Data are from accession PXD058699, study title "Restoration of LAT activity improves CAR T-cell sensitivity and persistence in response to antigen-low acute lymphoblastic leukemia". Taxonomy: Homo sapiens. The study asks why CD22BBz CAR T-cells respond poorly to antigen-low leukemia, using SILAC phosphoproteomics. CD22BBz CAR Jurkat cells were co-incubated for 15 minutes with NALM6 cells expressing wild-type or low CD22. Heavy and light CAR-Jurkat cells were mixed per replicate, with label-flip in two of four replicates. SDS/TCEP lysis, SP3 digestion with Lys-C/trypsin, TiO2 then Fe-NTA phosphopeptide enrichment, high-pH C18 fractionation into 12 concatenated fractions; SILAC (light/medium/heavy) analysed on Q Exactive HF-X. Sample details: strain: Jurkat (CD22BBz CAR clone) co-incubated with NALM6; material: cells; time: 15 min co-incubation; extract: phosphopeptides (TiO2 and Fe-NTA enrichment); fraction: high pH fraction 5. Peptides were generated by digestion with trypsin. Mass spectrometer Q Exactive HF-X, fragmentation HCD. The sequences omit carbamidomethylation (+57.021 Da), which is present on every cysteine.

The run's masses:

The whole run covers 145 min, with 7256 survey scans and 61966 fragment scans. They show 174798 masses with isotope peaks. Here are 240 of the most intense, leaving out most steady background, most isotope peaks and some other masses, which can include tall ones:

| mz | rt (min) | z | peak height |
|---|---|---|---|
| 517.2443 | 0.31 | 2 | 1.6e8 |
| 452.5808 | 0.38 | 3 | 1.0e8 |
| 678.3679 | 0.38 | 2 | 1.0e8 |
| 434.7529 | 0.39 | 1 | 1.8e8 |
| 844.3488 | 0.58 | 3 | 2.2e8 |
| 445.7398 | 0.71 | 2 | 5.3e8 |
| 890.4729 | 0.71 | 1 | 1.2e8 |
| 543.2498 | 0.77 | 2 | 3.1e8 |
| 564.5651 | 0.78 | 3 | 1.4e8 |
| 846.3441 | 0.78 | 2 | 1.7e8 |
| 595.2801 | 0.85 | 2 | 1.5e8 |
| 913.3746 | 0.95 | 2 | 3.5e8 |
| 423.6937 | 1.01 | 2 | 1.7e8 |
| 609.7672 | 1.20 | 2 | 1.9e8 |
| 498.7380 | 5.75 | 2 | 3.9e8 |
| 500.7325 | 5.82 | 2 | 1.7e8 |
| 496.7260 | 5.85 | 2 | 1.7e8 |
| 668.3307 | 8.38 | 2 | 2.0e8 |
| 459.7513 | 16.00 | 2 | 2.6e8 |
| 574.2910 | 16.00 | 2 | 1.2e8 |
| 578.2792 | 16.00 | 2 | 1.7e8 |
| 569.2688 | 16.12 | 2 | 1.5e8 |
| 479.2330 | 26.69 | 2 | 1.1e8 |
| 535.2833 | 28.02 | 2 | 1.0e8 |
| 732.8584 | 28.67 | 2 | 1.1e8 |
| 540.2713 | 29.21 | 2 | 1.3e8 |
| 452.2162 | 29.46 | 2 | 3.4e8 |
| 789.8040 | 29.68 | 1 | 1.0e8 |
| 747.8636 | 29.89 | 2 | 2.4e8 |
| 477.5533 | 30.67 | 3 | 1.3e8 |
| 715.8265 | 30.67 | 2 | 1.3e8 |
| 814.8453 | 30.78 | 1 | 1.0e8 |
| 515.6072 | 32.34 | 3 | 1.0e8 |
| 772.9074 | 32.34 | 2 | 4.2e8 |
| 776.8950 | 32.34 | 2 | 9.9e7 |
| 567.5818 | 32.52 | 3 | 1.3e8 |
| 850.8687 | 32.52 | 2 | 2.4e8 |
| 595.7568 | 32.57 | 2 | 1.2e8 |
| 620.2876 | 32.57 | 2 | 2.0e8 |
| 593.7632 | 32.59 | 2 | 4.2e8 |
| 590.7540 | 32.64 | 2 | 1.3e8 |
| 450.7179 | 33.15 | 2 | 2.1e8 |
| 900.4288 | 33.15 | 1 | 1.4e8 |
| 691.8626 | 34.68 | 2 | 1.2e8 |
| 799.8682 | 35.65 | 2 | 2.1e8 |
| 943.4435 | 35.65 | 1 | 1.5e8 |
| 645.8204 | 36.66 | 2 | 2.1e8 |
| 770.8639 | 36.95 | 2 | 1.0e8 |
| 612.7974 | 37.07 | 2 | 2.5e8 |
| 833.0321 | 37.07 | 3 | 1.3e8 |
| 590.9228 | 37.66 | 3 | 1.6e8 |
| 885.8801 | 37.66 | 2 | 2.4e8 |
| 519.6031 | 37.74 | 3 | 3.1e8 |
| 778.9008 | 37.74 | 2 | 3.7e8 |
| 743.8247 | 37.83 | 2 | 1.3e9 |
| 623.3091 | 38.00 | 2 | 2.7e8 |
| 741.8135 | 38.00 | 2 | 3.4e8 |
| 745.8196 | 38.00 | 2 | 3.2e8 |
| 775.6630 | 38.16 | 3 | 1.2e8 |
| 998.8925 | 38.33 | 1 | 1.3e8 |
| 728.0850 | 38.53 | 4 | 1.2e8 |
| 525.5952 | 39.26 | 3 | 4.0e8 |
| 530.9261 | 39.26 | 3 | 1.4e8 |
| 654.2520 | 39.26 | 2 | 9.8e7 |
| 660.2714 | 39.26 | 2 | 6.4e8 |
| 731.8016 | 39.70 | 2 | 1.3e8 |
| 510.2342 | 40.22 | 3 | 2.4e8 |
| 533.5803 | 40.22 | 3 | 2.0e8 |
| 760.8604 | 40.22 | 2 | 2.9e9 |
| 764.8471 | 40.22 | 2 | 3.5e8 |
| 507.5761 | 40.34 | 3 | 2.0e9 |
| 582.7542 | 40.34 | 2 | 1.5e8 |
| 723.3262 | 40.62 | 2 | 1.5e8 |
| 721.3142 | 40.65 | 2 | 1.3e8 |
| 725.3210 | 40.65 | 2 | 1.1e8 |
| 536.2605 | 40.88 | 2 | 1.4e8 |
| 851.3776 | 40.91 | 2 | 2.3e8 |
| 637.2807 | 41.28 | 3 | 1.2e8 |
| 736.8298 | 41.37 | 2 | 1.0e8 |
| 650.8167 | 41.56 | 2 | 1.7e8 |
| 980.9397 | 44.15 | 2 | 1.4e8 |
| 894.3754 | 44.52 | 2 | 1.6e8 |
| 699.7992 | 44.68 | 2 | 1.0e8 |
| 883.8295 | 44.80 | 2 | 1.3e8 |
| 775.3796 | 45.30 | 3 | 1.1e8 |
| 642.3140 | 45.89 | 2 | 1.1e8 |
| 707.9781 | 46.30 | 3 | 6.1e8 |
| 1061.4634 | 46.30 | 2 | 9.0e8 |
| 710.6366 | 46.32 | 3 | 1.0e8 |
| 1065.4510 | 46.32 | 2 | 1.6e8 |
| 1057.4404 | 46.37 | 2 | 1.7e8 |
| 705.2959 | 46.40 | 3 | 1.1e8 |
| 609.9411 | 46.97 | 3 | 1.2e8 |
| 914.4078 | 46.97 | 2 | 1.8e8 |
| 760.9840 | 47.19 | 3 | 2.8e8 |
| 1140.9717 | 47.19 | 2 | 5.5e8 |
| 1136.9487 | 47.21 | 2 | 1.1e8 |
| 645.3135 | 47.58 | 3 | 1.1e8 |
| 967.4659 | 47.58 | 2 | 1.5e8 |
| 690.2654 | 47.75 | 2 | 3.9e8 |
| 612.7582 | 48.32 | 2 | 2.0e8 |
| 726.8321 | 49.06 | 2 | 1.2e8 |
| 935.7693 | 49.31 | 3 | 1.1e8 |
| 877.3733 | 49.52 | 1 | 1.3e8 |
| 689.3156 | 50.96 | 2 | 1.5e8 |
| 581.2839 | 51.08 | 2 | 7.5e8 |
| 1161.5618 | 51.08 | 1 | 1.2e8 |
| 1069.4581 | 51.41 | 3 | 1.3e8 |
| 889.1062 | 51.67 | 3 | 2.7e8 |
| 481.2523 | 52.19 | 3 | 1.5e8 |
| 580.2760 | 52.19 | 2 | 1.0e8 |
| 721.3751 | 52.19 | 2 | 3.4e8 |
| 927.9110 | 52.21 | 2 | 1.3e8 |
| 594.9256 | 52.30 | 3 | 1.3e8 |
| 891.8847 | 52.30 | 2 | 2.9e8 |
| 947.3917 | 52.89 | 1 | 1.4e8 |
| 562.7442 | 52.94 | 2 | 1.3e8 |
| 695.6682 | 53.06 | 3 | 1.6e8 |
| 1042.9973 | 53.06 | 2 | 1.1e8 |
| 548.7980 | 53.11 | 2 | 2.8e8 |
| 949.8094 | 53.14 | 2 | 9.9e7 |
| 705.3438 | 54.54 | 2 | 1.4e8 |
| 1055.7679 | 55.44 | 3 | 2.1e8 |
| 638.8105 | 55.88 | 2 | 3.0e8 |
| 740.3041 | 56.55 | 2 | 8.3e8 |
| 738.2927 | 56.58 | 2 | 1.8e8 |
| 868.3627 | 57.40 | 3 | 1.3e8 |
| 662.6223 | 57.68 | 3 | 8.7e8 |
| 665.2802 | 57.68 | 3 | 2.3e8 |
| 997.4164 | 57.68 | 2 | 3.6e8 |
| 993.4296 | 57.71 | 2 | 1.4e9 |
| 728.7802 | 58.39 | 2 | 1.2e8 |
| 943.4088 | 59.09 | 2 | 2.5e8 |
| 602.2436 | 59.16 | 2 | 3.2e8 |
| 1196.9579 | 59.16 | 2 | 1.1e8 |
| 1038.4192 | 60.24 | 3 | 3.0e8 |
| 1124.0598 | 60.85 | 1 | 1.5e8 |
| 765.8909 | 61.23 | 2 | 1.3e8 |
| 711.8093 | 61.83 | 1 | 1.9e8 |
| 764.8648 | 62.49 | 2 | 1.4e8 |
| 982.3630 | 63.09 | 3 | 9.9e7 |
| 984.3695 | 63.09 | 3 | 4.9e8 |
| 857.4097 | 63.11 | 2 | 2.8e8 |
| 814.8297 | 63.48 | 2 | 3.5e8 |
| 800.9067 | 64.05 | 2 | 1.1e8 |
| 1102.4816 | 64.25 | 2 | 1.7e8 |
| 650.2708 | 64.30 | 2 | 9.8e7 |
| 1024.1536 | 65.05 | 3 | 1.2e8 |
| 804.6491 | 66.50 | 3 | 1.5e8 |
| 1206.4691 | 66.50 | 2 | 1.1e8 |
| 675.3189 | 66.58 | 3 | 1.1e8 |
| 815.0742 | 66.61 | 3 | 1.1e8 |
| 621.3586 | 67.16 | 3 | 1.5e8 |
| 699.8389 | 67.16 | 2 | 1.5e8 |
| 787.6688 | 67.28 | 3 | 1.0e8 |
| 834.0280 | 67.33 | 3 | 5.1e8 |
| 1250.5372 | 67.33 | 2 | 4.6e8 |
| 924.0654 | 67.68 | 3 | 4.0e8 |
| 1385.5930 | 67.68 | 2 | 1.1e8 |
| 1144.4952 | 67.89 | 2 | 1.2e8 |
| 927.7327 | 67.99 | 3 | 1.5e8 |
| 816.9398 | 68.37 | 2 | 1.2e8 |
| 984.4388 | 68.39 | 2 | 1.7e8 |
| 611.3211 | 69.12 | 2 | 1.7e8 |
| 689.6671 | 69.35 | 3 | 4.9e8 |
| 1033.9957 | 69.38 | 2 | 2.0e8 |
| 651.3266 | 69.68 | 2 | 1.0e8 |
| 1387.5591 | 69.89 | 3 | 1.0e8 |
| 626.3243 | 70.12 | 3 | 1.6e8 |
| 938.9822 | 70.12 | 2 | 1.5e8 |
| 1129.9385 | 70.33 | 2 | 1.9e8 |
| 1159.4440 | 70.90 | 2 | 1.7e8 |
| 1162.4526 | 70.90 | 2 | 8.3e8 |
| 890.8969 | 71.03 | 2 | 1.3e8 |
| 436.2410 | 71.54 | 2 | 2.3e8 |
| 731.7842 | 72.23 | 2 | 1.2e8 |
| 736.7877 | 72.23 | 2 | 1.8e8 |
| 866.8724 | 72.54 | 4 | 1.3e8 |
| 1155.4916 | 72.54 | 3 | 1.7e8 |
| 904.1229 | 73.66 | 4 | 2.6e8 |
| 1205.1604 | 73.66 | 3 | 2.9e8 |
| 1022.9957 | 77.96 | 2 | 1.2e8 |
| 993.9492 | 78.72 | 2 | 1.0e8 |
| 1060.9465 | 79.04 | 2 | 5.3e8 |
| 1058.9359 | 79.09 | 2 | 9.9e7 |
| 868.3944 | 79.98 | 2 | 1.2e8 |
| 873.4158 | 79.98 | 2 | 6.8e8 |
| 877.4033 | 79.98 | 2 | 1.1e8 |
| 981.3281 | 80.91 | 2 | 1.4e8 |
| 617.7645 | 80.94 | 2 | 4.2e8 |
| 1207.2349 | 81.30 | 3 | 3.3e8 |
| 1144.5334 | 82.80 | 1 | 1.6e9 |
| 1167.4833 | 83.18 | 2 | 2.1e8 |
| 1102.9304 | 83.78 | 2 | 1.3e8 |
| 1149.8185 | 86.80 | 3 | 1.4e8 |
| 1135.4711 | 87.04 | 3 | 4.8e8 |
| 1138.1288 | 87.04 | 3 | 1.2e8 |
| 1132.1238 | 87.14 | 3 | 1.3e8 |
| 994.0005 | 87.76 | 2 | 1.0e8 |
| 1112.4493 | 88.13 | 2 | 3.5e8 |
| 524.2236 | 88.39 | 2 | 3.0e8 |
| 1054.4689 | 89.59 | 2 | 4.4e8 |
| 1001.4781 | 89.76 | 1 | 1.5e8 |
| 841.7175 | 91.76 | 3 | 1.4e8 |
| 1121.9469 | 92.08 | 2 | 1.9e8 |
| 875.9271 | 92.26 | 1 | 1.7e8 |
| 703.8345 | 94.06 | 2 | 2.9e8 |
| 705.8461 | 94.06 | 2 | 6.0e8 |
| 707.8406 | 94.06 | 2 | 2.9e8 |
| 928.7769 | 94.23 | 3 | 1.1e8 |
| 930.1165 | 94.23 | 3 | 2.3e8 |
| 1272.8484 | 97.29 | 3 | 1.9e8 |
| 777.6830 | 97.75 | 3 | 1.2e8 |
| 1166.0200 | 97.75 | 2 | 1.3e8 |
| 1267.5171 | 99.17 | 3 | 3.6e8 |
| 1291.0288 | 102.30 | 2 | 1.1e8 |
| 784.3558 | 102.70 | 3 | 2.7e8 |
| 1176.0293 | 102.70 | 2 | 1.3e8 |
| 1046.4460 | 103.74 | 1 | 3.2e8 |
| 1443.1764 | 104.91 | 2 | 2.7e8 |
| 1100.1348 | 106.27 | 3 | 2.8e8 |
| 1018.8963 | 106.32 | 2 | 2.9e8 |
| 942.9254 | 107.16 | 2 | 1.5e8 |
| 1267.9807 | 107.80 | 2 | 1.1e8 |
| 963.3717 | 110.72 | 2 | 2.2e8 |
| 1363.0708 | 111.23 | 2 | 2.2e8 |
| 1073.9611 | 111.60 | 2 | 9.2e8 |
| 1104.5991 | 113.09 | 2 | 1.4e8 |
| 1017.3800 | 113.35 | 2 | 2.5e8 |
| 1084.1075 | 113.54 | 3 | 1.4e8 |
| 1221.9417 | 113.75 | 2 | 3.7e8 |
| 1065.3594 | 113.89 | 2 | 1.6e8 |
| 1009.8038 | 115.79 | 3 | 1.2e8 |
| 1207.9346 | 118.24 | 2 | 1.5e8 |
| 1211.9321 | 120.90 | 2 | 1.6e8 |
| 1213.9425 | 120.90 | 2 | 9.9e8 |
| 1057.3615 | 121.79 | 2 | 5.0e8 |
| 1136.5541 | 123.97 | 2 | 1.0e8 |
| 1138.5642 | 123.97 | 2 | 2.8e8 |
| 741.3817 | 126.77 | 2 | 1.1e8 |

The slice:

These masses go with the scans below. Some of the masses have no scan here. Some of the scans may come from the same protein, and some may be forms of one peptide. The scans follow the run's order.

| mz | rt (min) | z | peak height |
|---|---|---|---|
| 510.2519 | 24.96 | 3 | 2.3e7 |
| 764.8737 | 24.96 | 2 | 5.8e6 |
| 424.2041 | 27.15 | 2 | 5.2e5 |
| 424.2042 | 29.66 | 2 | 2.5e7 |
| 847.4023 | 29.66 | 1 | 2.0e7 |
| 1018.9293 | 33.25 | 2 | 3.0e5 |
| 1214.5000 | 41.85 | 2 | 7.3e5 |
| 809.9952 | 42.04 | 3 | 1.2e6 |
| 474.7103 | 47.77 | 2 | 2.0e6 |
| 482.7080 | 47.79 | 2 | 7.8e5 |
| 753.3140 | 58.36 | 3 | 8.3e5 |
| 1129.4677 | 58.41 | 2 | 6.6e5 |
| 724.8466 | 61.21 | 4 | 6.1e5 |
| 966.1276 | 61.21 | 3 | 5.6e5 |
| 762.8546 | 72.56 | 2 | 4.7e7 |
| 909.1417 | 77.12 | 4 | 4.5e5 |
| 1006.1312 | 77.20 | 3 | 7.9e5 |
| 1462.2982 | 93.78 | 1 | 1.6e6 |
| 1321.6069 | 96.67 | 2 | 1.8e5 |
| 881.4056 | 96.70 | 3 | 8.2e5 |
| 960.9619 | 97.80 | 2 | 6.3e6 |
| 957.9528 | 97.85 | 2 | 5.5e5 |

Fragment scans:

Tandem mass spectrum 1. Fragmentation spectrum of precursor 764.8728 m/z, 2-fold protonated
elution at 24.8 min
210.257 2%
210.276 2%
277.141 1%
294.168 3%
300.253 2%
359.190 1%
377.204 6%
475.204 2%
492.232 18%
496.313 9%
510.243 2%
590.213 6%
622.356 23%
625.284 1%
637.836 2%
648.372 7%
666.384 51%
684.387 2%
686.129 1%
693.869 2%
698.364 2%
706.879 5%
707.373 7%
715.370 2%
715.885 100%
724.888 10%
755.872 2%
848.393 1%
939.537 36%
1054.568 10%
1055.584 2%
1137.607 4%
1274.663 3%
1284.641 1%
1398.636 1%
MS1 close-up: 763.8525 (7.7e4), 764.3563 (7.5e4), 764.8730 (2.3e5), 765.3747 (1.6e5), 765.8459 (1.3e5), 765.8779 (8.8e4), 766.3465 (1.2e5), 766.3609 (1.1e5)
Peaks accounted for:
y9 939.54
y10 1054.57
b2 294.17
b4 590.21
y11-H3PO4 1137.61
y12-H3PO4 1274.66
y12-H3PO4²⁺ 637.84
b2-NH3 277.14
b3-H3PO4 377.20
b4-H3PO4 492.23
prec-H3PO4²⁺ 715.89
prec-H2O²⁺ 755.87
First choice: RHT(+79.97)DPVQLQAAGR
Certainty: highly likely, 90%
Source protein: GRB2-related adapter protein 2 (GRAP2, O75791)

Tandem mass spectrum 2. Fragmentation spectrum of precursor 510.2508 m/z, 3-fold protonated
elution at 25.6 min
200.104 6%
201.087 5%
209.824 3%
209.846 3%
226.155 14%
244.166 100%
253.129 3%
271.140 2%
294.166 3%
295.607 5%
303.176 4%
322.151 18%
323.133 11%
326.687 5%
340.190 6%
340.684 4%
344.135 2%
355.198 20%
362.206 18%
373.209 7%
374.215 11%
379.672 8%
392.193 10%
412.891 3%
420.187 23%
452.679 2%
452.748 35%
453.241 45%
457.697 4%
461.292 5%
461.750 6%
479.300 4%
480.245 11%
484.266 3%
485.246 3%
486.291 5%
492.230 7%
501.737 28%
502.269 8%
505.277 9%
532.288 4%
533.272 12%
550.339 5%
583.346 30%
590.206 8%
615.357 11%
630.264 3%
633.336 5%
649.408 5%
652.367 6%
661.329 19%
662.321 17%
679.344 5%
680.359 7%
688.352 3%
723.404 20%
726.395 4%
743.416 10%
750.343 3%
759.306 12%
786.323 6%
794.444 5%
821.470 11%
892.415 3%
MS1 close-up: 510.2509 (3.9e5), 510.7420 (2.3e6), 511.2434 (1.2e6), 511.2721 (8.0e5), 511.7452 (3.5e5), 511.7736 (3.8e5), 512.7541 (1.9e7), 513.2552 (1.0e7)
Peaks accounted for:
y3 303.18
y4 374.22
y5 502.27
y6 615.36
y7 743.42
b2 294.17
b4 590.21
b4²⁺ 295.61
b5²⁺ 344.14
b6 786.32
b7²⁺ 457.70
y5-NH3 485.25
y7-NH3 726.40
y9-NH3²⁺ 461.75
b4-H3PO4 492.23
b6-H3PO4 688.35
First choice: RHT(+79.97)DPVQLQAAGR
Certainty: highly likely, 90%
Source protein: GRB2-related adapter protein 2 (GRAP2, O75791)

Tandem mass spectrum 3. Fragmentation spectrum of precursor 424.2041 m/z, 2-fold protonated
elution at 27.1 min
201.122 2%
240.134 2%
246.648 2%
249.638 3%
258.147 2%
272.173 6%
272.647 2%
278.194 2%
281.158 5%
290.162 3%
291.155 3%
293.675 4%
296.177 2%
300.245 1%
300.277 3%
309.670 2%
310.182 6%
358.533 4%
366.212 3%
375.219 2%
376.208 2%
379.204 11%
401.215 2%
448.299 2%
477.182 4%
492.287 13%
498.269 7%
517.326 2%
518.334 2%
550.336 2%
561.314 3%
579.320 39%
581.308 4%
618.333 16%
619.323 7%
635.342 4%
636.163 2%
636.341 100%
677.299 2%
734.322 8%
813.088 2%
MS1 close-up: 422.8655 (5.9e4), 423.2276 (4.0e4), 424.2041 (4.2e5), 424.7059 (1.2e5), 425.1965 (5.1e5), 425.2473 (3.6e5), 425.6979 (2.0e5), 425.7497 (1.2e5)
Peaks accounted for:
y2 310.18
y3 477.18
y5 677.30
y6 734.32
b3 258.15
y3-H3PO4 379.20
y4-H3PO4 492.29
y4-H3PO4²⁺ 246.65
y5-H3PO4 579.32
y5-H3PO4²⁺ 290.16
y6-H3PO4 636.34
b3-H2O 240.13
prec-H3PO4²⁺ 375.22
internal-SL 201.12
First choice: LGSLS(+79.97)ER(+6.02)
Certainty: almost certain, 99%
Source protein: Perilipin-3 (PLIN3, O60664)

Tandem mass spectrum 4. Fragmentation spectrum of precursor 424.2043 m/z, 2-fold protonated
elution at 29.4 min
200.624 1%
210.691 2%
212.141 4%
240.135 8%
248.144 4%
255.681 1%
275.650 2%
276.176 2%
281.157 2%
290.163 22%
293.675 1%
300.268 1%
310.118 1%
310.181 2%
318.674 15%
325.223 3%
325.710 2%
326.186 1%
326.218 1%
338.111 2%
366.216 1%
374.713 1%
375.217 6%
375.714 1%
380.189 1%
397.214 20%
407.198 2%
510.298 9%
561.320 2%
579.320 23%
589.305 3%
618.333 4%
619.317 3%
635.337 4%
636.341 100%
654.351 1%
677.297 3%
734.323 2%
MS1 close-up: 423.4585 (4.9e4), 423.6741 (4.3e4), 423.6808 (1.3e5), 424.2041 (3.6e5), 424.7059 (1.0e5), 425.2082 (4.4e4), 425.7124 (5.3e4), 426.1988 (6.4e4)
The same precursor as scan 3, but 2 min later. A modification may sit on another residue here, which would move the fragments between the two sites. The peaks in common include that scan's y2, y5 and y6.
Peaks accounted for:
y2 310.18
y3 397.21
y4 510.30
y5 677.30
y6 734.32
b3 338.11
y3-NH3 380.19
y5-H3PO4 579.32
y5-H3PO4²⁺ 290.16
y6-H3PO4 636.34
y6-H3PO4²⁺ 318.67
b3-H3PO4 240.14
a3 310.12
prec-H3PO4²⁺ 375.22
First choice: LGS(+79.97)LSER(+6.02)
Certainty: almost certain, 99%
Source protein: Perilipin-3 (PLIN3, O60664)

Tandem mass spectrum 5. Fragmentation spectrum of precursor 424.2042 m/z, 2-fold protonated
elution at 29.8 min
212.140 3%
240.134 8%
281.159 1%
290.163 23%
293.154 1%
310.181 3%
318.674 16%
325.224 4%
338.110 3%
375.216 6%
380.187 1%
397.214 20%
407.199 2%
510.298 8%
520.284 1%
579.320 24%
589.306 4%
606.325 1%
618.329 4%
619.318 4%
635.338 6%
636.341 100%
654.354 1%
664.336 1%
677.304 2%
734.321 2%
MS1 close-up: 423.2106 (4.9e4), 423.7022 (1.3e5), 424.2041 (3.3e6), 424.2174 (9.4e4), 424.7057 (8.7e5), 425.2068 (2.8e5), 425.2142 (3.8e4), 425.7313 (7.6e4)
Same precursor as scan 4 and at about the same time. Shared peaks include scan 4's b3, y2, y3, y4, y5 and y6.
Peaks accounted for:
y2 310.18
y3 397.21
y4 510.30
y5 677.30
y6 734.32
b3 338.11
y2-NH3 293.15
y3-NH3 380.19
y5-H3PO4 579.32
y5-H3PO4²⁺ 290.16
y6-H3PO4 636.34
y6-H3PO4²⁺ 318.67
b3-H3PO4 240.13
prec-H3PO4²⁺ 375.22
First choice: LGS(+79.97)LSER(+6.02)
Certainty: almost certain, 99%
Source protein: Perilipin-3 (PLIN3, O60664)

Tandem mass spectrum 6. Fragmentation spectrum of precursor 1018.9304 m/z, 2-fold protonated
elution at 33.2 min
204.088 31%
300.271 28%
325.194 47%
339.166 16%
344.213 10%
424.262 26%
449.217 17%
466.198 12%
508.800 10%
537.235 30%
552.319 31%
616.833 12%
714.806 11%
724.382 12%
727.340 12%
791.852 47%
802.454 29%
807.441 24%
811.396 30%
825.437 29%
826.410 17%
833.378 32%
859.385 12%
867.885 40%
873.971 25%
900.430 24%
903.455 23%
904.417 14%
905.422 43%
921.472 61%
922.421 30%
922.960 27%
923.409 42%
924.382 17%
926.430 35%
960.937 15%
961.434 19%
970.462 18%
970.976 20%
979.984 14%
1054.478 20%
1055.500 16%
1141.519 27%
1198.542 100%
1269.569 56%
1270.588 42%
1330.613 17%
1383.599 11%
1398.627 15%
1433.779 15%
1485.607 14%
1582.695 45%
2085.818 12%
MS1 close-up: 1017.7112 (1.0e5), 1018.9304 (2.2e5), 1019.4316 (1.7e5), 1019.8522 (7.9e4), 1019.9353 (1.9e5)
Peaks accounted for:
y3 325.19
y4 424.26
y6 552.32
y8 724.38
y9 811.40
y10 926.43
y11 1054.48
y12 1141.52
y13 1198.54
y14 1269.57
y15 1398.63
y17 1582.70
y17²⁺ 791.85
y18-H3PO4²⁺ 833.38
First choice: SVST(+79.97)PSEAGSQDSGDGAVGSR(+6.02)
Certainty: more likely than not, 70%
Next best: S(+79.97)VSTPSEAGSQDSGDGAVGSR(+6.02) (less likely, 25%); SVS(+79.97)TPSEAGSQDSGDGAVGSR(+6.02) (less likely, 5%)
Source protein: Isoform 2B of Cytoplasmic dynein 1 intermediate chain 2 (DYNC1I2, Q13409-2) (or a close relative)

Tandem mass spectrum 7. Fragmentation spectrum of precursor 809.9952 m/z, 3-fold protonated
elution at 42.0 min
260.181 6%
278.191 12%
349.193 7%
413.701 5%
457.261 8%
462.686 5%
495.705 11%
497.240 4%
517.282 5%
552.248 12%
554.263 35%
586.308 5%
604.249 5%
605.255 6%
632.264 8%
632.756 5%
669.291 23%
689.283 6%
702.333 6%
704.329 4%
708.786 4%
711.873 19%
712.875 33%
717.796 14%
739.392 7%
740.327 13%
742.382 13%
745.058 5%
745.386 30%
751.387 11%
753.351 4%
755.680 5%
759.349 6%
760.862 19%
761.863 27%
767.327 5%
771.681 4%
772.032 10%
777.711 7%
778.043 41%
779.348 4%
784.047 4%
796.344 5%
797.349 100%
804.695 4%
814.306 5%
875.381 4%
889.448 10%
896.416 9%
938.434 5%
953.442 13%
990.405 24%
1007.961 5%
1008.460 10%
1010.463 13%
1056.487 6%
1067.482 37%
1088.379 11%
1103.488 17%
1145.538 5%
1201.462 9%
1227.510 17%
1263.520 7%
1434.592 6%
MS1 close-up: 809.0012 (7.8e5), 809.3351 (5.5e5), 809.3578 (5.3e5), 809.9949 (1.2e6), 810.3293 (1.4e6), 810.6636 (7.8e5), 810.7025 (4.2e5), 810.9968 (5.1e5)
Peaks accounted for:
y5 497.24
y6 554.26
y7 669.29
y8 740.33
y9 797.35
y10 896.42
y11 953.44
y12 1010.46
y13 1067.48
y14 1227.51
b3 349.19
b5 517.28
b9 1088.38
b10 1201.46
y14-H2O²⁺ 605.26
b6-H3PO4 586.31
b8-H3PO4 875.38
b9-H3PO4 990.41
b9-H3PO4²⁺ 495.71
b10-H3PO4 1103.49
b10-H3PO4²⁺ 552.25
b11-H3PO4 1263.52
b11-H3PO4²⁺ 632.26
b13-H3PO4²⁺ 689.28
b14-H3PO4 1434.59
b14-H3PO4²⁺ 717.80
b15-H3PO4²⁺ 767.33
First choice: GR(+6.02)EPAS(+79.97)CEDLCGGGVGADGGGSDR(+6.02)
Certainty: almost certain, 99%
Source protein: Myosin light chain kinase, smooth muscle (MYLK, Q15746)

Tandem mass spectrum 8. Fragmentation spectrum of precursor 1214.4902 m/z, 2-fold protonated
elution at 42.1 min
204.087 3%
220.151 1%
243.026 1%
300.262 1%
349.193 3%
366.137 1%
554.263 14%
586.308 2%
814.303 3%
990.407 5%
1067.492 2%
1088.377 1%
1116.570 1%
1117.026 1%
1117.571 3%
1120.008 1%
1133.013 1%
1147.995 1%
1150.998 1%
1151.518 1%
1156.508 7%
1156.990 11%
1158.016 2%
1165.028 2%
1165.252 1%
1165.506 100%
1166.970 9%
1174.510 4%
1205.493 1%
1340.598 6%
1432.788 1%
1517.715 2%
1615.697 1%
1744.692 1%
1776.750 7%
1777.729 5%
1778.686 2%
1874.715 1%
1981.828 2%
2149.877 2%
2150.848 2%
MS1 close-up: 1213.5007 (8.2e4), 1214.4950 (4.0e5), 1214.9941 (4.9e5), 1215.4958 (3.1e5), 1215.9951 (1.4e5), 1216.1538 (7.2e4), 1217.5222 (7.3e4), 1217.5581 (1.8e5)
Same neutral mass as scan 7, at another charge and at about the same time. The peaks in common include that scan's b3, b9, y6 and y13.
Peaks accounted for:
y6 554.26
y13 1067.49
y15 1340.60
y18 1744.69
b2 220.15
b3 349.19
b9 1088.38
b18 1874.72
y21-H3PO4 1981.83
b6-H3PO4 586.31
b9-H3PO4 990.41
b18-H3PO4 1776.75
b23-H3PO4 2149.88
prec-H3PO4²⁺ 1165.51
prec-H2O²⁺ 1205.49
First choice: GR(+6.02)EPAS(+79.97)CEDLCGGGVGADGGGSDR(+6.02)
Certainty: highly likely, 90%
Source protein: Myosin light chain kinase, smooth muscle (MYLK, Q15746)

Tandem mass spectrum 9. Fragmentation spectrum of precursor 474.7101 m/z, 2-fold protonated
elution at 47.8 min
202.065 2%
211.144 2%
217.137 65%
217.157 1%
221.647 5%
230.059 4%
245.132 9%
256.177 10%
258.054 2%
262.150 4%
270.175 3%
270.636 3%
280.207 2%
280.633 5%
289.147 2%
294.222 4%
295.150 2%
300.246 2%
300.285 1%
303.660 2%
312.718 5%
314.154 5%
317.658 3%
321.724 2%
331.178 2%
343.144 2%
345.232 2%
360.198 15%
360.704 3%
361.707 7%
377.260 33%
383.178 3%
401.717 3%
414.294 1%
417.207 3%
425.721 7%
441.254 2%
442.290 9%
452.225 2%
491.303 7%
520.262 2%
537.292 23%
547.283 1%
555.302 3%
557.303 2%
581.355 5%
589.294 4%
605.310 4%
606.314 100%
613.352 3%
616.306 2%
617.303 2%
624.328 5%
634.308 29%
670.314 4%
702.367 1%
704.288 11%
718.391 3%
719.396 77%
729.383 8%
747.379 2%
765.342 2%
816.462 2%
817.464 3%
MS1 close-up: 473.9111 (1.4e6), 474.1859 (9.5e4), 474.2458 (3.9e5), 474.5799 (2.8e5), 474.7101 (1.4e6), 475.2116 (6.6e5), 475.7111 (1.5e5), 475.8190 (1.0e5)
Peaks accounted for:
y2 280.21
y3 377.26
y4 537.29
y5 704.29
b2 245.13
y4-NH3 520.26
y5-H3PO4 606.31
y5-H3PO4²⁺ 303.66
y6-H3PO4 719.40
y6-H3PO4²⁺ 360.20
b3-H3PO4 314.15
a2 217.14
prec-H3PO4²⁺ 425.72
First choice: MLS(+79.97)CPVR(+6.02)
Certainty: almost certain, 99%
Source protein: AP-4 complex accessory subunit RUSC2 (RUSC2, Q8N2Y8)

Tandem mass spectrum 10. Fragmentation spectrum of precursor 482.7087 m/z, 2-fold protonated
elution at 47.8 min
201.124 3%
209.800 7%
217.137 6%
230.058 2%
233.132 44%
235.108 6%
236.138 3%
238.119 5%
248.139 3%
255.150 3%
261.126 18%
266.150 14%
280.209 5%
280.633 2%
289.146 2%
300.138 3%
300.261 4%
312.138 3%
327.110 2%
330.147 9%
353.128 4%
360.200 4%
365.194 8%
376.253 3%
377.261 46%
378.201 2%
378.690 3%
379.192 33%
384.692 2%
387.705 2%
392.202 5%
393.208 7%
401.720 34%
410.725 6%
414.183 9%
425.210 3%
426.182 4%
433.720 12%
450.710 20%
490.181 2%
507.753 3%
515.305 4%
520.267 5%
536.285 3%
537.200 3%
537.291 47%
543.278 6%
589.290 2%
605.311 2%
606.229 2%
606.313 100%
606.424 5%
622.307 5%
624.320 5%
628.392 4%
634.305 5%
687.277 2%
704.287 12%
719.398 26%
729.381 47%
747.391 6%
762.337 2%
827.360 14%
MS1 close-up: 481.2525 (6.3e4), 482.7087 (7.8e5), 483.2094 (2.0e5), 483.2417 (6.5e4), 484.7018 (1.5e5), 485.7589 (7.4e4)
Against scan 9, this peptide measures about 16.00 Da heavier. Recurring here: that scan's y2, y3, y4 and y5. Moved by the same mass: that scan's b2 to 261.13.
Peaks accounted for:
y2 280.21
y3 377.26
y4 537.29
y5 704.29
b2 261.13
y4-NH3 520.27
y5-H3PO4 606.31
y6-H3PO4 719.40
y6-H3PO4²⁺ 360.20
b3-H3PO4 330.15
b4-H3PO4 490.18
a2 233.13
prec-H3PO4²⁺ 433.72
prec-CH4SO²⁺ 450.71
First choice: M(+15.99)LS(+79.97)CPVR(+6.02)
Certainty: almost certain, 99%
Source protein: AP-4 complex accessory subunit RUSC2 (RUSC2, Q8N2Y8)

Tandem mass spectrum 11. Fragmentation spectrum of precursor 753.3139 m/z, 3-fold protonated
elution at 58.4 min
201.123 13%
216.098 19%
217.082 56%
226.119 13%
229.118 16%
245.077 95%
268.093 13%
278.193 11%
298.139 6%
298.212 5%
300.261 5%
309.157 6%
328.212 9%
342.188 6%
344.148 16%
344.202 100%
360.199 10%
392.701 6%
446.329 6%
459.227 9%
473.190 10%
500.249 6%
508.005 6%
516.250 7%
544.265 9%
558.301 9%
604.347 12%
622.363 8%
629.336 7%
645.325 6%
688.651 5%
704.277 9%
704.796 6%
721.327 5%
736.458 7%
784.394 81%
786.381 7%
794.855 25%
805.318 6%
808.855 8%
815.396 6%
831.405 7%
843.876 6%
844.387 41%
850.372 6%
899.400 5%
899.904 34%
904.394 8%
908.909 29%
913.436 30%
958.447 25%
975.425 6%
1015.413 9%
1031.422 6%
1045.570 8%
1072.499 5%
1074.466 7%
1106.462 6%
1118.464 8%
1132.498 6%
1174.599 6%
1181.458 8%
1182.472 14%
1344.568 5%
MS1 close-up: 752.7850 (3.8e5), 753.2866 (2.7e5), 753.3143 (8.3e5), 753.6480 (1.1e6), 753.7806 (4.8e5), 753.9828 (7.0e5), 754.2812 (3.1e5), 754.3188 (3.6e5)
Peaks accounted for:
y2 344.20
y3 459.23
y4 558.30
y6 784.39
y6²⁺ 392.70
y7 913.44
y8 1045.57
y9 1174.60
y10²⁺ 645.33
b2 245.08
b3 344.15
b4 473.19
y13-H3PO4²⁺ 794.86
y14-H3PO4²⁺ 844.39
y15-H3PO4²⁺ 908.91
y16-H3PO4²⁺ 958.45
a2 217.08
internal-EV-CO 201.12
internal-EV 229.12
First choice: DEVEVS(+79.97)DDDEK(+4.03)EPEVDYR(+6.02)
Certainty: almost certain, 99%
Source protein: Myosin light chain kinase, smooth muscle (MYLK, Q15746)

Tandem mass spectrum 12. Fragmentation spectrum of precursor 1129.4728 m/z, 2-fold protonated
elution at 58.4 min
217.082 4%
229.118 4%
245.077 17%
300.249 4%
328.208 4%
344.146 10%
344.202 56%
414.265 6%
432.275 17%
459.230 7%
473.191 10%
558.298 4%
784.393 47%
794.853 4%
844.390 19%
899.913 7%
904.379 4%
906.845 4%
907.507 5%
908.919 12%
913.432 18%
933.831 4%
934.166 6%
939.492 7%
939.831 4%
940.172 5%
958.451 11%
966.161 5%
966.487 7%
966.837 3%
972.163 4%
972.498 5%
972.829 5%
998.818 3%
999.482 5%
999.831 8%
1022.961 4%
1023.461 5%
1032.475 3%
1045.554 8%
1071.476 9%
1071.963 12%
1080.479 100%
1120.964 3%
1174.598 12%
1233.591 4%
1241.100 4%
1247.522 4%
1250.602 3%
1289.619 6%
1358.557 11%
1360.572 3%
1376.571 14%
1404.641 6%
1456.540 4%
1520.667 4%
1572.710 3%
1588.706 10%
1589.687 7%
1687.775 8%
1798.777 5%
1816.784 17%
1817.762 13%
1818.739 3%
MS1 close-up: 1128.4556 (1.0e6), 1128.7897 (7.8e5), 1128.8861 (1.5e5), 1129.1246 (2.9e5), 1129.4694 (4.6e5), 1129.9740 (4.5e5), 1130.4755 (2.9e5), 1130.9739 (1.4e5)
The same neutral mass as scan 11, at another charge and at about the same time. Recurring here: that scan's b4, y2, y3, y4, y6, y7, y8 and y9.
Peaks accounted for:
y2 344.20
y3 459.23
y4 558.30
y6 784.39
y7 913.43
y8 1045.55
y9 1174.60
y10 1289.62
y11 1404.64
y17²⁺ 1071.96
b2 245.08
b3 344.15
b4 473.19
y13-H3PO4 1588.71
y13-H3PO4²⁺ 794.85
y14-H3PO4 1687.78
y14-H3PO4²⁺ 844.39
y15-H3PO4²⁺ 908.92
y16-H3PO4²⁺ 958.45
y17-H3PO4²⁺ 1022.96
b11-H3PO4 1247.52
b12-H3PO4 1376.57
b12-H2O 1456.54
a2 217.08
prec-H3PO4²⁺ 1080.48
prec-NH3²⁺ 1120.96
internal-EV 229.12
y17-H3PO4²⁺ iso1 1023.46
First choice: DEVEVS(+79.97)DDDEK(+4.03)EPEVDYR(+6.02)
Certainty: almost certain, 99%
Source protein: Myosin light chain kinase, smooth muscle (MYLK, Q15746)

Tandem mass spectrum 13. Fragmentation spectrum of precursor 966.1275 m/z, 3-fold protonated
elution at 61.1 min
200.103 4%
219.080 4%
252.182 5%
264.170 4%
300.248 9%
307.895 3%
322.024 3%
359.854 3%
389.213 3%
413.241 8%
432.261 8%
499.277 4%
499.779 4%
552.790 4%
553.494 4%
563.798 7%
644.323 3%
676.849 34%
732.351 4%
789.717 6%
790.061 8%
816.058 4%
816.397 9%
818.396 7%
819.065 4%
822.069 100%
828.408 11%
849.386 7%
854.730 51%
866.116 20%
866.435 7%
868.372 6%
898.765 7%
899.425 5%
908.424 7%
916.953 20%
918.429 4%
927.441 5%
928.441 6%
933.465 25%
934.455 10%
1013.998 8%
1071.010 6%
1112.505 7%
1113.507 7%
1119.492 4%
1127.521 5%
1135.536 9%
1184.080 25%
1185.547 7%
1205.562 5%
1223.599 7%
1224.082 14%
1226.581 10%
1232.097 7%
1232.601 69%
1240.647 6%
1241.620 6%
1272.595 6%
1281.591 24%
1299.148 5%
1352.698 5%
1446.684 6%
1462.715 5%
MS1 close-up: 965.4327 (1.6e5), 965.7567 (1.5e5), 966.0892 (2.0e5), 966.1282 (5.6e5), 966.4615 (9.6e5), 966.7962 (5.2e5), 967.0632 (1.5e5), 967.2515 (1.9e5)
Peaks accounted for:
y7²⁺ 413.24
y9²⁺ 499.28
y10²⁺ 563.80
y12 1352.70
y12²⁺ 676.85
y20²⁺ 1127.52
y24²⁺ 1281.59
y24³⁺ 854.73
y25³⁺ 898.77
b4 432.26
y19-H3PO4²⁺ 1014.00
y22-H3PO4²⁺ 1135.54
y23-H3PO4²⁺ 1184.08
y24-H3PO4²⁺ 1232.60
y24-H2O²⁺ 1272.60
b10-H2O 928.44
b15-H3PO4 1446.68
b22-H2O²⁺ 1119.49
prec-H3PO4³⁺ 933.47
y9²⁺ iso1 499.78
First choice: AMK(+4.03)PPGGESSNLFGS(+79.97)PEEATPSSR(+6.02)PNR(+6.02)
Certainty: more likely than not, 65%
Next best: AMK(+4.03)PPGGESS(+79.97)NLFGSPEEATPSSR(+6.02)PNR(+6.02) (less likely, 15%); AMK(+4.03)PPGGES(+79.97)SNLFGSPEEATPSSR(+6.02)PNR(+6.02) (less likely, 10%)
Source protein: Jupiter microtubule associated homolog 2 (JPT2, Q9H910)

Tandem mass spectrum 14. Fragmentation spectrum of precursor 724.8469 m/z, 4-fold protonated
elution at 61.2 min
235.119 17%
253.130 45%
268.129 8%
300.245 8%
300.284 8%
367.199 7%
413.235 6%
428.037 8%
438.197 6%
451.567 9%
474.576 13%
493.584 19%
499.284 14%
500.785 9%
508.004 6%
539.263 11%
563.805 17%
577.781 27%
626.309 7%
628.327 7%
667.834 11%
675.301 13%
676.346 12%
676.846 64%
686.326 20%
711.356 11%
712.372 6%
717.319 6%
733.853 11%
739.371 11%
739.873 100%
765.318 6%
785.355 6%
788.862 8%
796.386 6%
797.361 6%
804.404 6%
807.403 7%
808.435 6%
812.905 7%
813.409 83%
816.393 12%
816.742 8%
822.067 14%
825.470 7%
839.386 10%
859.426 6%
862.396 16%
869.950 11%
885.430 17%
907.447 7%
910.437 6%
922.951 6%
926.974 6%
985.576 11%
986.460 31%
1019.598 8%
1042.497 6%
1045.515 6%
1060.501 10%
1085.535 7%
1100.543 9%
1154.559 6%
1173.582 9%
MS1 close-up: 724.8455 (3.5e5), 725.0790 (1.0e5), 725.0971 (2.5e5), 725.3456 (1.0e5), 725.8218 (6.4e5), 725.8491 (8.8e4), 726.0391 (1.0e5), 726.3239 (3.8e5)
Peaks accounted for:
y7 825.47
y7²⁺ 413.24
y9²⁺ 499.28
y10²⁺ 563.81
y11²⁺ 628.33
y12²⁺ 676.85
y12³⁺ 451.57
y14²⁺ 788.86
y15²⁺ 862.40
b9 859.43
b11 1060.50
b12 1173.58
y7-NH3 808.44
y12-H2O²⁺ 667.83
y13-H3PO4²⁺ 711.36
y14-H3PO4²⁺ 739.87
y15-H3PO4²⁺ 813.41
y16-H3PO4²⁺ 869.95
y16-NH3²⁺ 910.44
y17-H3PO4²⁺ 926.97
b11-H2O 1042.50
internal-PPGGE 438.20
First choice: AMK(+4.03)PPGGESSNLFGS(+79.97)PEEATPSSR(+6.02)PNR(+6.02)
Certainty: highly likely, 90%
Source protein: Jupiter microtubule associated homolog 2 (JPT2, Q9H910)

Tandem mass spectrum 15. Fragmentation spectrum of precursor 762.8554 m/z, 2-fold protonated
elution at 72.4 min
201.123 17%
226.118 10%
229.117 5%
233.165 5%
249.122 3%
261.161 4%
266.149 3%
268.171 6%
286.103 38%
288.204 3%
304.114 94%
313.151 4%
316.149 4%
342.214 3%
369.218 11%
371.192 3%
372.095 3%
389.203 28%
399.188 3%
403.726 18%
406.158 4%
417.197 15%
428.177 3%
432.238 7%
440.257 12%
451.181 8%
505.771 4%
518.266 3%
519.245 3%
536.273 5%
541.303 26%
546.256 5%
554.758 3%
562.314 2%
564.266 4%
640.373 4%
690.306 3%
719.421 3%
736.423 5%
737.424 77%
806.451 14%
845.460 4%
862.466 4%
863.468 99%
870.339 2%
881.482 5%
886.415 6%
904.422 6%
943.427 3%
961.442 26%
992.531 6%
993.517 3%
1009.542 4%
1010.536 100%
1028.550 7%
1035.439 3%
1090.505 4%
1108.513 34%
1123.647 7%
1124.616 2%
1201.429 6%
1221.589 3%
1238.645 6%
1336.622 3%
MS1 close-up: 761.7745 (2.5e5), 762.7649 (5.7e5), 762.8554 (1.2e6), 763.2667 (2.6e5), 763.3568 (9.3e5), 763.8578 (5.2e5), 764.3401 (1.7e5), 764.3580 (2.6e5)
Peaks accounted for:
y2 268.17
y3 369.22
y4 440.26
y5 541.30
y6 640.37
y7 737.42
y8 904.42
y9 961.44
y10 1108.51
y10²⁺ 554.76
y11 1221.59
y12 1336.62
b3 304.11
b4 417.20
b5 564.27
y7-H2O 719.42
y8-H3PO4 806.45
y8-H3PO4²⁺ 403.73
y9-H3PO4 863.47
y9-H2O 943.43
y9-H3PO4²⁺ 432.24
y10-H3PO4 1010.54
y10-H2O 1090.51
y10-H3PO4²⁺ 505.77
y11-H3PO4²⁺ 562.31
y12-H3PO4 1238.65
b3-H2O 286.10
b4-H2O 399.19
b5-H2O 546.26
b7-H3PO4 690.31
a4 389.20
a5 536.27
internal-VT 201.12
internal-DI 229.12
internal-IF-CO 233.17
internal-IF 261.16
internal-SDI 316.15
internal-FGS(+79.97) 372.10
First choice: TSDIFGS(+79.97)PVTATSR(+6.02)
Certainty: almost certain, 99%
Source protein: Jupiter microtubule associated homolog 2 (JPT2, Q9H910)

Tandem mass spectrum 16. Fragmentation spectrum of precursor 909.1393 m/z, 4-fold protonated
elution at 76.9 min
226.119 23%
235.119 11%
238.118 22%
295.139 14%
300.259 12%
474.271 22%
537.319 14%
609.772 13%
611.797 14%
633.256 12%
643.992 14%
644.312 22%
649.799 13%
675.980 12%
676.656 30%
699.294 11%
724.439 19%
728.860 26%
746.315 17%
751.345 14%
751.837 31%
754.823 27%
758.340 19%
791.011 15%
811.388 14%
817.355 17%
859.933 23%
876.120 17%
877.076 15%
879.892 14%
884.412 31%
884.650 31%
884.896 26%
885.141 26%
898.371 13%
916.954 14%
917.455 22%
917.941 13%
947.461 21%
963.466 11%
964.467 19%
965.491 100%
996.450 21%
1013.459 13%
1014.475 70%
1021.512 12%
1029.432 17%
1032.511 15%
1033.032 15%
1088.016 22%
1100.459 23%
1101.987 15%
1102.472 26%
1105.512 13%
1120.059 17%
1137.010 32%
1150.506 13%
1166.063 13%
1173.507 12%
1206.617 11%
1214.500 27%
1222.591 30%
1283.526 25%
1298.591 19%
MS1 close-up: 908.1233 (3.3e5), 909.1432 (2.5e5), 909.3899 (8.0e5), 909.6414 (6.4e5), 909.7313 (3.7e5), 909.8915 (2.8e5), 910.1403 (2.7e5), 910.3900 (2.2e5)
Peaks accounted for:
y5 537.32
y9 965.49
y11 1222.59
y11²⁺ 611.80
y13²⁺ 728.86
y17³⁺ 644.31
y18²⁺ 1014.48
y18³⁺ 676.66
b8 898.37
b9 1029.43
b10 1100.46
b11 1214.50
y17-H3PO4²⁺ 916.95
b12-H3PO4 1283.53
b14-H3PO4²⁺ 754.82
prec-H3PO4⁴⁺ 884.65
prec-H3PO4⁴⁺ iso1 884.90
prec-H3PO4⁴⁺ iso2 885.14
y17-H3PO4²⁺ iso1 917.46
First choice: TPQM(+15.99)HGTEMANS(+79.97)PQPPPLS(+79.97)PHPCDVVDEGVTK(+4.03)
Certainty: more likely than not, 80%
Next best: TPQMHGTEM(+15.99)ANS(+79.97)PQPPPLS(+79.97)PHPCDVVDEGVTK(+4.03) (less likely, 10%)
Source protein: Mediator of RNA polymerase II transcription subunit 13 (MED13, Q9UHV7)

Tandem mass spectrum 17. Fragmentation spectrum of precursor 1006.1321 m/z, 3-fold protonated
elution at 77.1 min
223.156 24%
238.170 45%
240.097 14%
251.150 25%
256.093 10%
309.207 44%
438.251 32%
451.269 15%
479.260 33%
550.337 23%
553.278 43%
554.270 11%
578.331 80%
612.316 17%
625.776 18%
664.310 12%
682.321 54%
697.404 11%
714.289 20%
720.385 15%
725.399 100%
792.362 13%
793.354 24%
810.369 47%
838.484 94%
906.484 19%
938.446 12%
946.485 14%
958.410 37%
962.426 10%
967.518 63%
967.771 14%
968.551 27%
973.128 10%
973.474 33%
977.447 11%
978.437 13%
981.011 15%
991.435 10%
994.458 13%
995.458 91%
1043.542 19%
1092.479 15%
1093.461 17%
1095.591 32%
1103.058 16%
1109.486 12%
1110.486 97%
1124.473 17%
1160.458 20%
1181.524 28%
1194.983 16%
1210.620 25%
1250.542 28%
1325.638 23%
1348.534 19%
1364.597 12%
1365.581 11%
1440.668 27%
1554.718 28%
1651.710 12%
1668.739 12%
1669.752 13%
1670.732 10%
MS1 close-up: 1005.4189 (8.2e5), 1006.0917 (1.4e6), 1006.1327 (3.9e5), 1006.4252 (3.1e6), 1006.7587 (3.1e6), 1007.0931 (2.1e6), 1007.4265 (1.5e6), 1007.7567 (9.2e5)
Peaks accounted for:
y7 720.39
y9 906.48
y10 1043.54
b2 251.15
b6 714.29
b8 958.41
y20-H3PO4²⁺ 981.01
y22-H3PO4²⁺ 1103.06
b18-H3PO4²⁺ 938.45
a2 223.16
prec-H3PO4³⁺ 973.47
First choice: HISESCPFPS(+79.97)PGGQLAEVHSVSPEQGAK(+4.03)
Certainty: highly likely, 90%
Source protein: Probable ATP-dependent RNA helicase DDX59 (DDX59, Q5T1V6)

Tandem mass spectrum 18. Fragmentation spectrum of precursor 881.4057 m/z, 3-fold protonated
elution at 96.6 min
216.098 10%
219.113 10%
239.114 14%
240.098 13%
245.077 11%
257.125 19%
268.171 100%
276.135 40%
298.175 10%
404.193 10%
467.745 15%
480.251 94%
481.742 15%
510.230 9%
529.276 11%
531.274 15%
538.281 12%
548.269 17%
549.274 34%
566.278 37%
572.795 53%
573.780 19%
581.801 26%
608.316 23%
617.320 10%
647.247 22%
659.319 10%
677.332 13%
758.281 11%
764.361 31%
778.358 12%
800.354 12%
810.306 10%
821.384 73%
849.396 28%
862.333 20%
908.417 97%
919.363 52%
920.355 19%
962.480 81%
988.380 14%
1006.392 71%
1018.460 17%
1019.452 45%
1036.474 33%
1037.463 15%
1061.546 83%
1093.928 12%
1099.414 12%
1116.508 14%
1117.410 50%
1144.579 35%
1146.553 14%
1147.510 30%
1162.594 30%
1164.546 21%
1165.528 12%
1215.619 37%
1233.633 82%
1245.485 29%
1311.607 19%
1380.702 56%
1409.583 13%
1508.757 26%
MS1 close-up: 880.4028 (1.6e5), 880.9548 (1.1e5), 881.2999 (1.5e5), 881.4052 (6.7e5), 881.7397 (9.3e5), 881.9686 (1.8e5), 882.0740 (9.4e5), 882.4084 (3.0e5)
Peaks accounted for:
y2 268.17
y4 480.25
y5 647.25
y7 862.33
y8 919.36
y9 1006.39
y12 1409.58
b3 298.18
b5 566.28
b7 778.36
b8 849.40
b9 962.48
b9²⁺ 481.74
b10 1061.55
b10²⁺ 531.27
b11 1162.59
b11²⁺ 581.80
b12 1233.63
b12²⁺ 617.32
b13 1380.70
b14 1508.76
y5-H3PO4 549.27
y6-H3PO4 677.33
y6-NH3 758.28
y7-H3PO4 764.36
y8-H3PO4 821.38
y9-H3PO4 908.42
y9-H2O 988.38
y10-H3PO4 1036.47
y11-H3PO4 1164.55
y11-NH3 1245.49
y12-H3PO4 1311.61
b5-H2O 548.27
b11-H2O 1144.58
b11-H2O²⁺ 572.80
b12-H2O 1215.62
b12-H2O²⁺ 608.32
a5 538.28
internal-QS 216.10
internal-AF 219.11
internal-QQ 257.13
internal-FQ 276.14
internal-FQQ 404.19
First choice: SPLMHPDALVTAFQQSGSQS(+79.97)PDSR(+6.02)
Certainty: almost certain, 99%
Source protein: TBC1 domain family member 8 (TBC1D8, O95759)

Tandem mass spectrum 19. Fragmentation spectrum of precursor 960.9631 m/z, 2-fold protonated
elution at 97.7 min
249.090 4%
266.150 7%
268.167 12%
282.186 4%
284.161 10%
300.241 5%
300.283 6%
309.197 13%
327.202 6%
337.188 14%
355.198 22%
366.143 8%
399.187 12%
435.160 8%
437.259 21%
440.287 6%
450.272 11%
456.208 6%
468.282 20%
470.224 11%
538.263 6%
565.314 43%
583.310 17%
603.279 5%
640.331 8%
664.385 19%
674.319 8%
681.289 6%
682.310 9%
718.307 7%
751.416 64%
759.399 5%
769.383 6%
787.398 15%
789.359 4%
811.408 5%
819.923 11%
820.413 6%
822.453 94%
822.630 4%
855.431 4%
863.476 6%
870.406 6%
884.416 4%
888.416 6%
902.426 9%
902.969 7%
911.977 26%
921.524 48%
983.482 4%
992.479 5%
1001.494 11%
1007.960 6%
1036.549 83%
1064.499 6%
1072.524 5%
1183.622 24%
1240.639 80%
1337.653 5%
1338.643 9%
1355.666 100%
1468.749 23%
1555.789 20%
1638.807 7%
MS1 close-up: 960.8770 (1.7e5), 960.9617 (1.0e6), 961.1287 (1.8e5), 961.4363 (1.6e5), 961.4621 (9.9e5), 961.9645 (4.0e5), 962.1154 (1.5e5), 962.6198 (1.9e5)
Peaks accounted for:
y2 309.20
y3 437.26
y4 565.31
y5 664.39
y6 751.42
y7 822.45
y8 921.52
y9 1036.55
y10 1183.62
y11 1240.64
y12 1355.67
y13 1468.75
y14 1555.79
b3 366.14
b6 681.29
y12-H2O 1337.65
y12-NH3 1338.64
y14-H2O²⁺ 769.38
y15-H3PO4 1638.81
y16-H3PO4²⁺ 855.43
b3-H3PO4 268.17
b4-H3PO4 355.20
b4-H2O 435.16
b5-H3PO4 468.28
b6-H3PO4 583.31
b7-H3PO4 640.33
b8-H3PO4 787.40
b9-H3PO4 902.43
b10-H3PO4 1001.49
b11-H3PO4 1072.52
prec-H3PO4²⁺ 911.98
First choice: IAT(+79.97)SLDGFDVASVQQQR(+6.02)
Certainty: highly likely, 90%
Next best: IATS(+79.97)LDGFDVASVQQQR(+6.02) (less likely, 5%)
Source protein: Perilipin-3 (PLIN3, O60664)

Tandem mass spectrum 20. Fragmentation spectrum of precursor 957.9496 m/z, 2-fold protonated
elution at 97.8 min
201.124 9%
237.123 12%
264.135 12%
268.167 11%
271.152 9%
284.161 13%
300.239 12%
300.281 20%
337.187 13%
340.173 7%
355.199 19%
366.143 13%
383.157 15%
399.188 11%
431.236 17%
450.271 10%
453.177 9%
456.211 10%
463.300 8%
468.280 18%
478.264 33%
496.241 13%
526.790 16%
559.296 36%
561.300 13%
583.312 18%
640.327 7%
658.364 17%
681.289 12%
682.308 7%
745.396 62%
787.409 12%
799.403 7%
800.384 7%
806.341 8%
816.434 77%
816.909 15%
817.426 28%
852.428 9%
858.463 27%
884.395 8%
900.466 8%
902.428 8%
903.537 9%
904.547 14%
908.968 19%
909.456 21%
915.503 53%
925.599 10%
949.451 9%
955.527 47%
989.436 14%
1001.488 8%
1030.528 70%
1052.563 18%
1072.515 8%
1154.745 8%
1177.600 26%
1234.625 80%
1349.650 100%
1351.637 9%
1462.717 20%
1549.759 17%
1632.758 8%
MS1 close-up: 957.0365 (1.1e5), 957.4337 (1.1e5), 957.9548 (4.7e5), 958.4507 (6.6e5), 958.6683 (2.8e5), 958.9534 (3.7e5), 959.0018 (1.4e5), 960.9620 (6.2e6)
Compared with scan 19, this peptide measures about 6.03 Da lighter. The peaks in common include that scan's b3 and b6. Shifted by that mass: scan 19's y3 to 431.24, y4 to 559.30, y5 to 658.36, y6 to 745.40, y7 to 816.43.
Peaks accounted for:
y3 431.24
y4 559.30
y5 658.36
y6 745.40
y7 816.43
y8 915.50
y9 1030.53
y10 1177.60
y11 1234.63
y12 1349.65
y13 1462.72
y14 1549.76
b3 366.14
b4 453.18
b6 681.29
y7-NH3 799.40
y15-H3PO4²⁺ 816.91
y16-H3PO4²⁺ 852.43
b3-H3PO4 268.17
b4-H3PO4 355.20
b5-H3PO4 468.28
b6-H3PO4 583.31
b7-H3PO4 640.33
b8-H3PO4 787.41
b9-H3PO4 902.43
b10-H3PO4 1001.49
prec-H3PO4²⁺ 908.97
prec-NH3²⁺ 949.45
internal-SL 201.12
First choice: IAT(+79.97)SLDGFDVASVQQQR
Certainty: highly likely, 90%
Next best: IATS(+79.97)LDGFDVASVQQQR (less likely, 5%)
Source protein: Perilipin-3 (PLIN3, O60664)

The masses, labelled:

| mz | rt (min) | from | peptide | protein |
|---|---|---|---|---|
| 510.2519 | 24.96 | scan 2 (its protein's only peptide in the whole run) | RHT(+79.97)DPVQLQAAGR | GRAP2 (rests on one peptide) |
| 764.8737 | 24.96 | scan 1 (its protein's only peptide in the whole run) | RHT(+79.97)DPVQLQAAGR | GRAP2 (rests on one peptide) |
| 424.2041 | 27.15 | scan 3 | LGSLS(+79.97)ER(+6.02) | PLIN3 |
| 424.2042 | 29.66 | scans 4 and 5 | LGS(+79.97)LSER(+6.02) | PLIN3 |
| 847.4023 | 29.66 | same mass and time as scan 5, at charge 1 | LGS(+79.97)LSER(+6.02) | PLIN3 |
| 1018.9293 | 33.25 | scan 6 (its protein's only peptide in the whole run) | SVST(+79.97)PSEAGSQDSGDGAVGSR(+6.02) (site uncertain) | DYNC1I2 (or a close relative) (rests on one peptide) |
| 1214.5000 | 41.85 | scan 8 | GR(+6.02)EPAS(+79.97)CEDLCGGGVGADGGGSDR(+6.02) | MYLK |
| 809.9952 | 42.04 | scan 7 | GR(+6.02)EPAS(+79.97)CEDLCGGGVGADGGGSDR(+6.02) | MYLK |
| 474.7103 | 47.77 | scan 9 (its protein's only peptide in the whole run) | MLS(+79.97)CPVR(+6.02) | RUSC2 (rests on one peptide) |
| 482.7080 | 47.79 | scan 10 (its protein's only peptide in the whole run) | M(+15.99)LS(+79.97)CPVR(+6.02) | RUSC2 (rests on one peptide) |
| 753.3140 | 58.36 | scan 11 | DEVEVS(+79.97)DDDEK(+4.03)EPEVDYR(+6.02) | MYLK |
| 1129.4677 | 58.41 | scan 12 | DEVEVS(+79.97)DDDEK(+4.03)EPEVDYR(+6.02) | MYLK |
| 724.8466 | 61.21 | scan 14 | AMK(+4.03)PPGGESSNLFGS(+79.97)PEEATPSSR(+6.02)PNR(+6.02) | JPT2 |
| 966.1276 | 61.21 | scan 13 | AMK(+4.03)PPGGESSNLFGS(+79.97)PEEATPSSR(+6.02)PNR(+6.02) (site uncertain) | JPT2 |
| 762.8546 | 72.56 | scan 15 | TSDIFGS(+79.97)PVTATSR(+6.02) | JPT2 |
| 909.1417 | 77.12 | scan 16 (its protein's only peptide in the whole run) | TPQM(+15.99)HGTEMANS(+79.97)PQPPPLS(+79.97)PHPCDVVDEGVTK(+4.03) (site uncertain) | MED13 (rests on one peptide) |
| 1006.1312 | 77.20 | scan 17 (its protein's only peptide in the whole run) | HISESCPFPS(+79.97)PGGQLAEVHSVSPEQGAK(+4.03) | DDX59 (rests on one peptide) |
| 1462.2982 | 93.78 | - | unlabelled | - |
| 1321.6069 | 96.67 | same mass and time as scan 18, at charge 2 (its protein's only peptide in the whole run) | SPLMHPDALVTAFQQSGSQS(+79.97)PDSR(+6.02) | TBC1D8 (rests on one peptide) |
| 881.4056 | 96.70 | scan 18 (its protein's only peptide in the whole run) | SPLMHPDALVTAFQQSGSQS(+79.97)PDSR(+6.02) | TBC1D8 (rests on one peptide) |
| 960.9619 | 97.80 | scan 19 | IAT(+79.97)SLDGFDVASVQQQR(+6.02) (site uncertain) | PLIN3 |
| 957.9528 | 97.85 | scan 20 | IAT(+79.97)SLDGFDVASVQQQR (site uncertain) | PLIN3 |

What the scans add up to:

- Scans 3, 4, 5, 19 and 20: 2 peptides of Perilipin-3 (PLIN3, O60664). These scans cover residues 214-230 and 239-245 of its 434 residues.
- Scans 7, 8, 11 and 12: 2 peptides of Myosin light chain kinase, smooth muscle (MYLK, Q15746). These scans cover residues 822-845 and 1433-1450 of its 1914 residues.
- Scans 13, 14 and 15: 2 peptides of Jupiter microtubule associated homolog 2 (JPT2, Q9H910). These scans cover residues 16-42 and 91-104 of its 190 residues.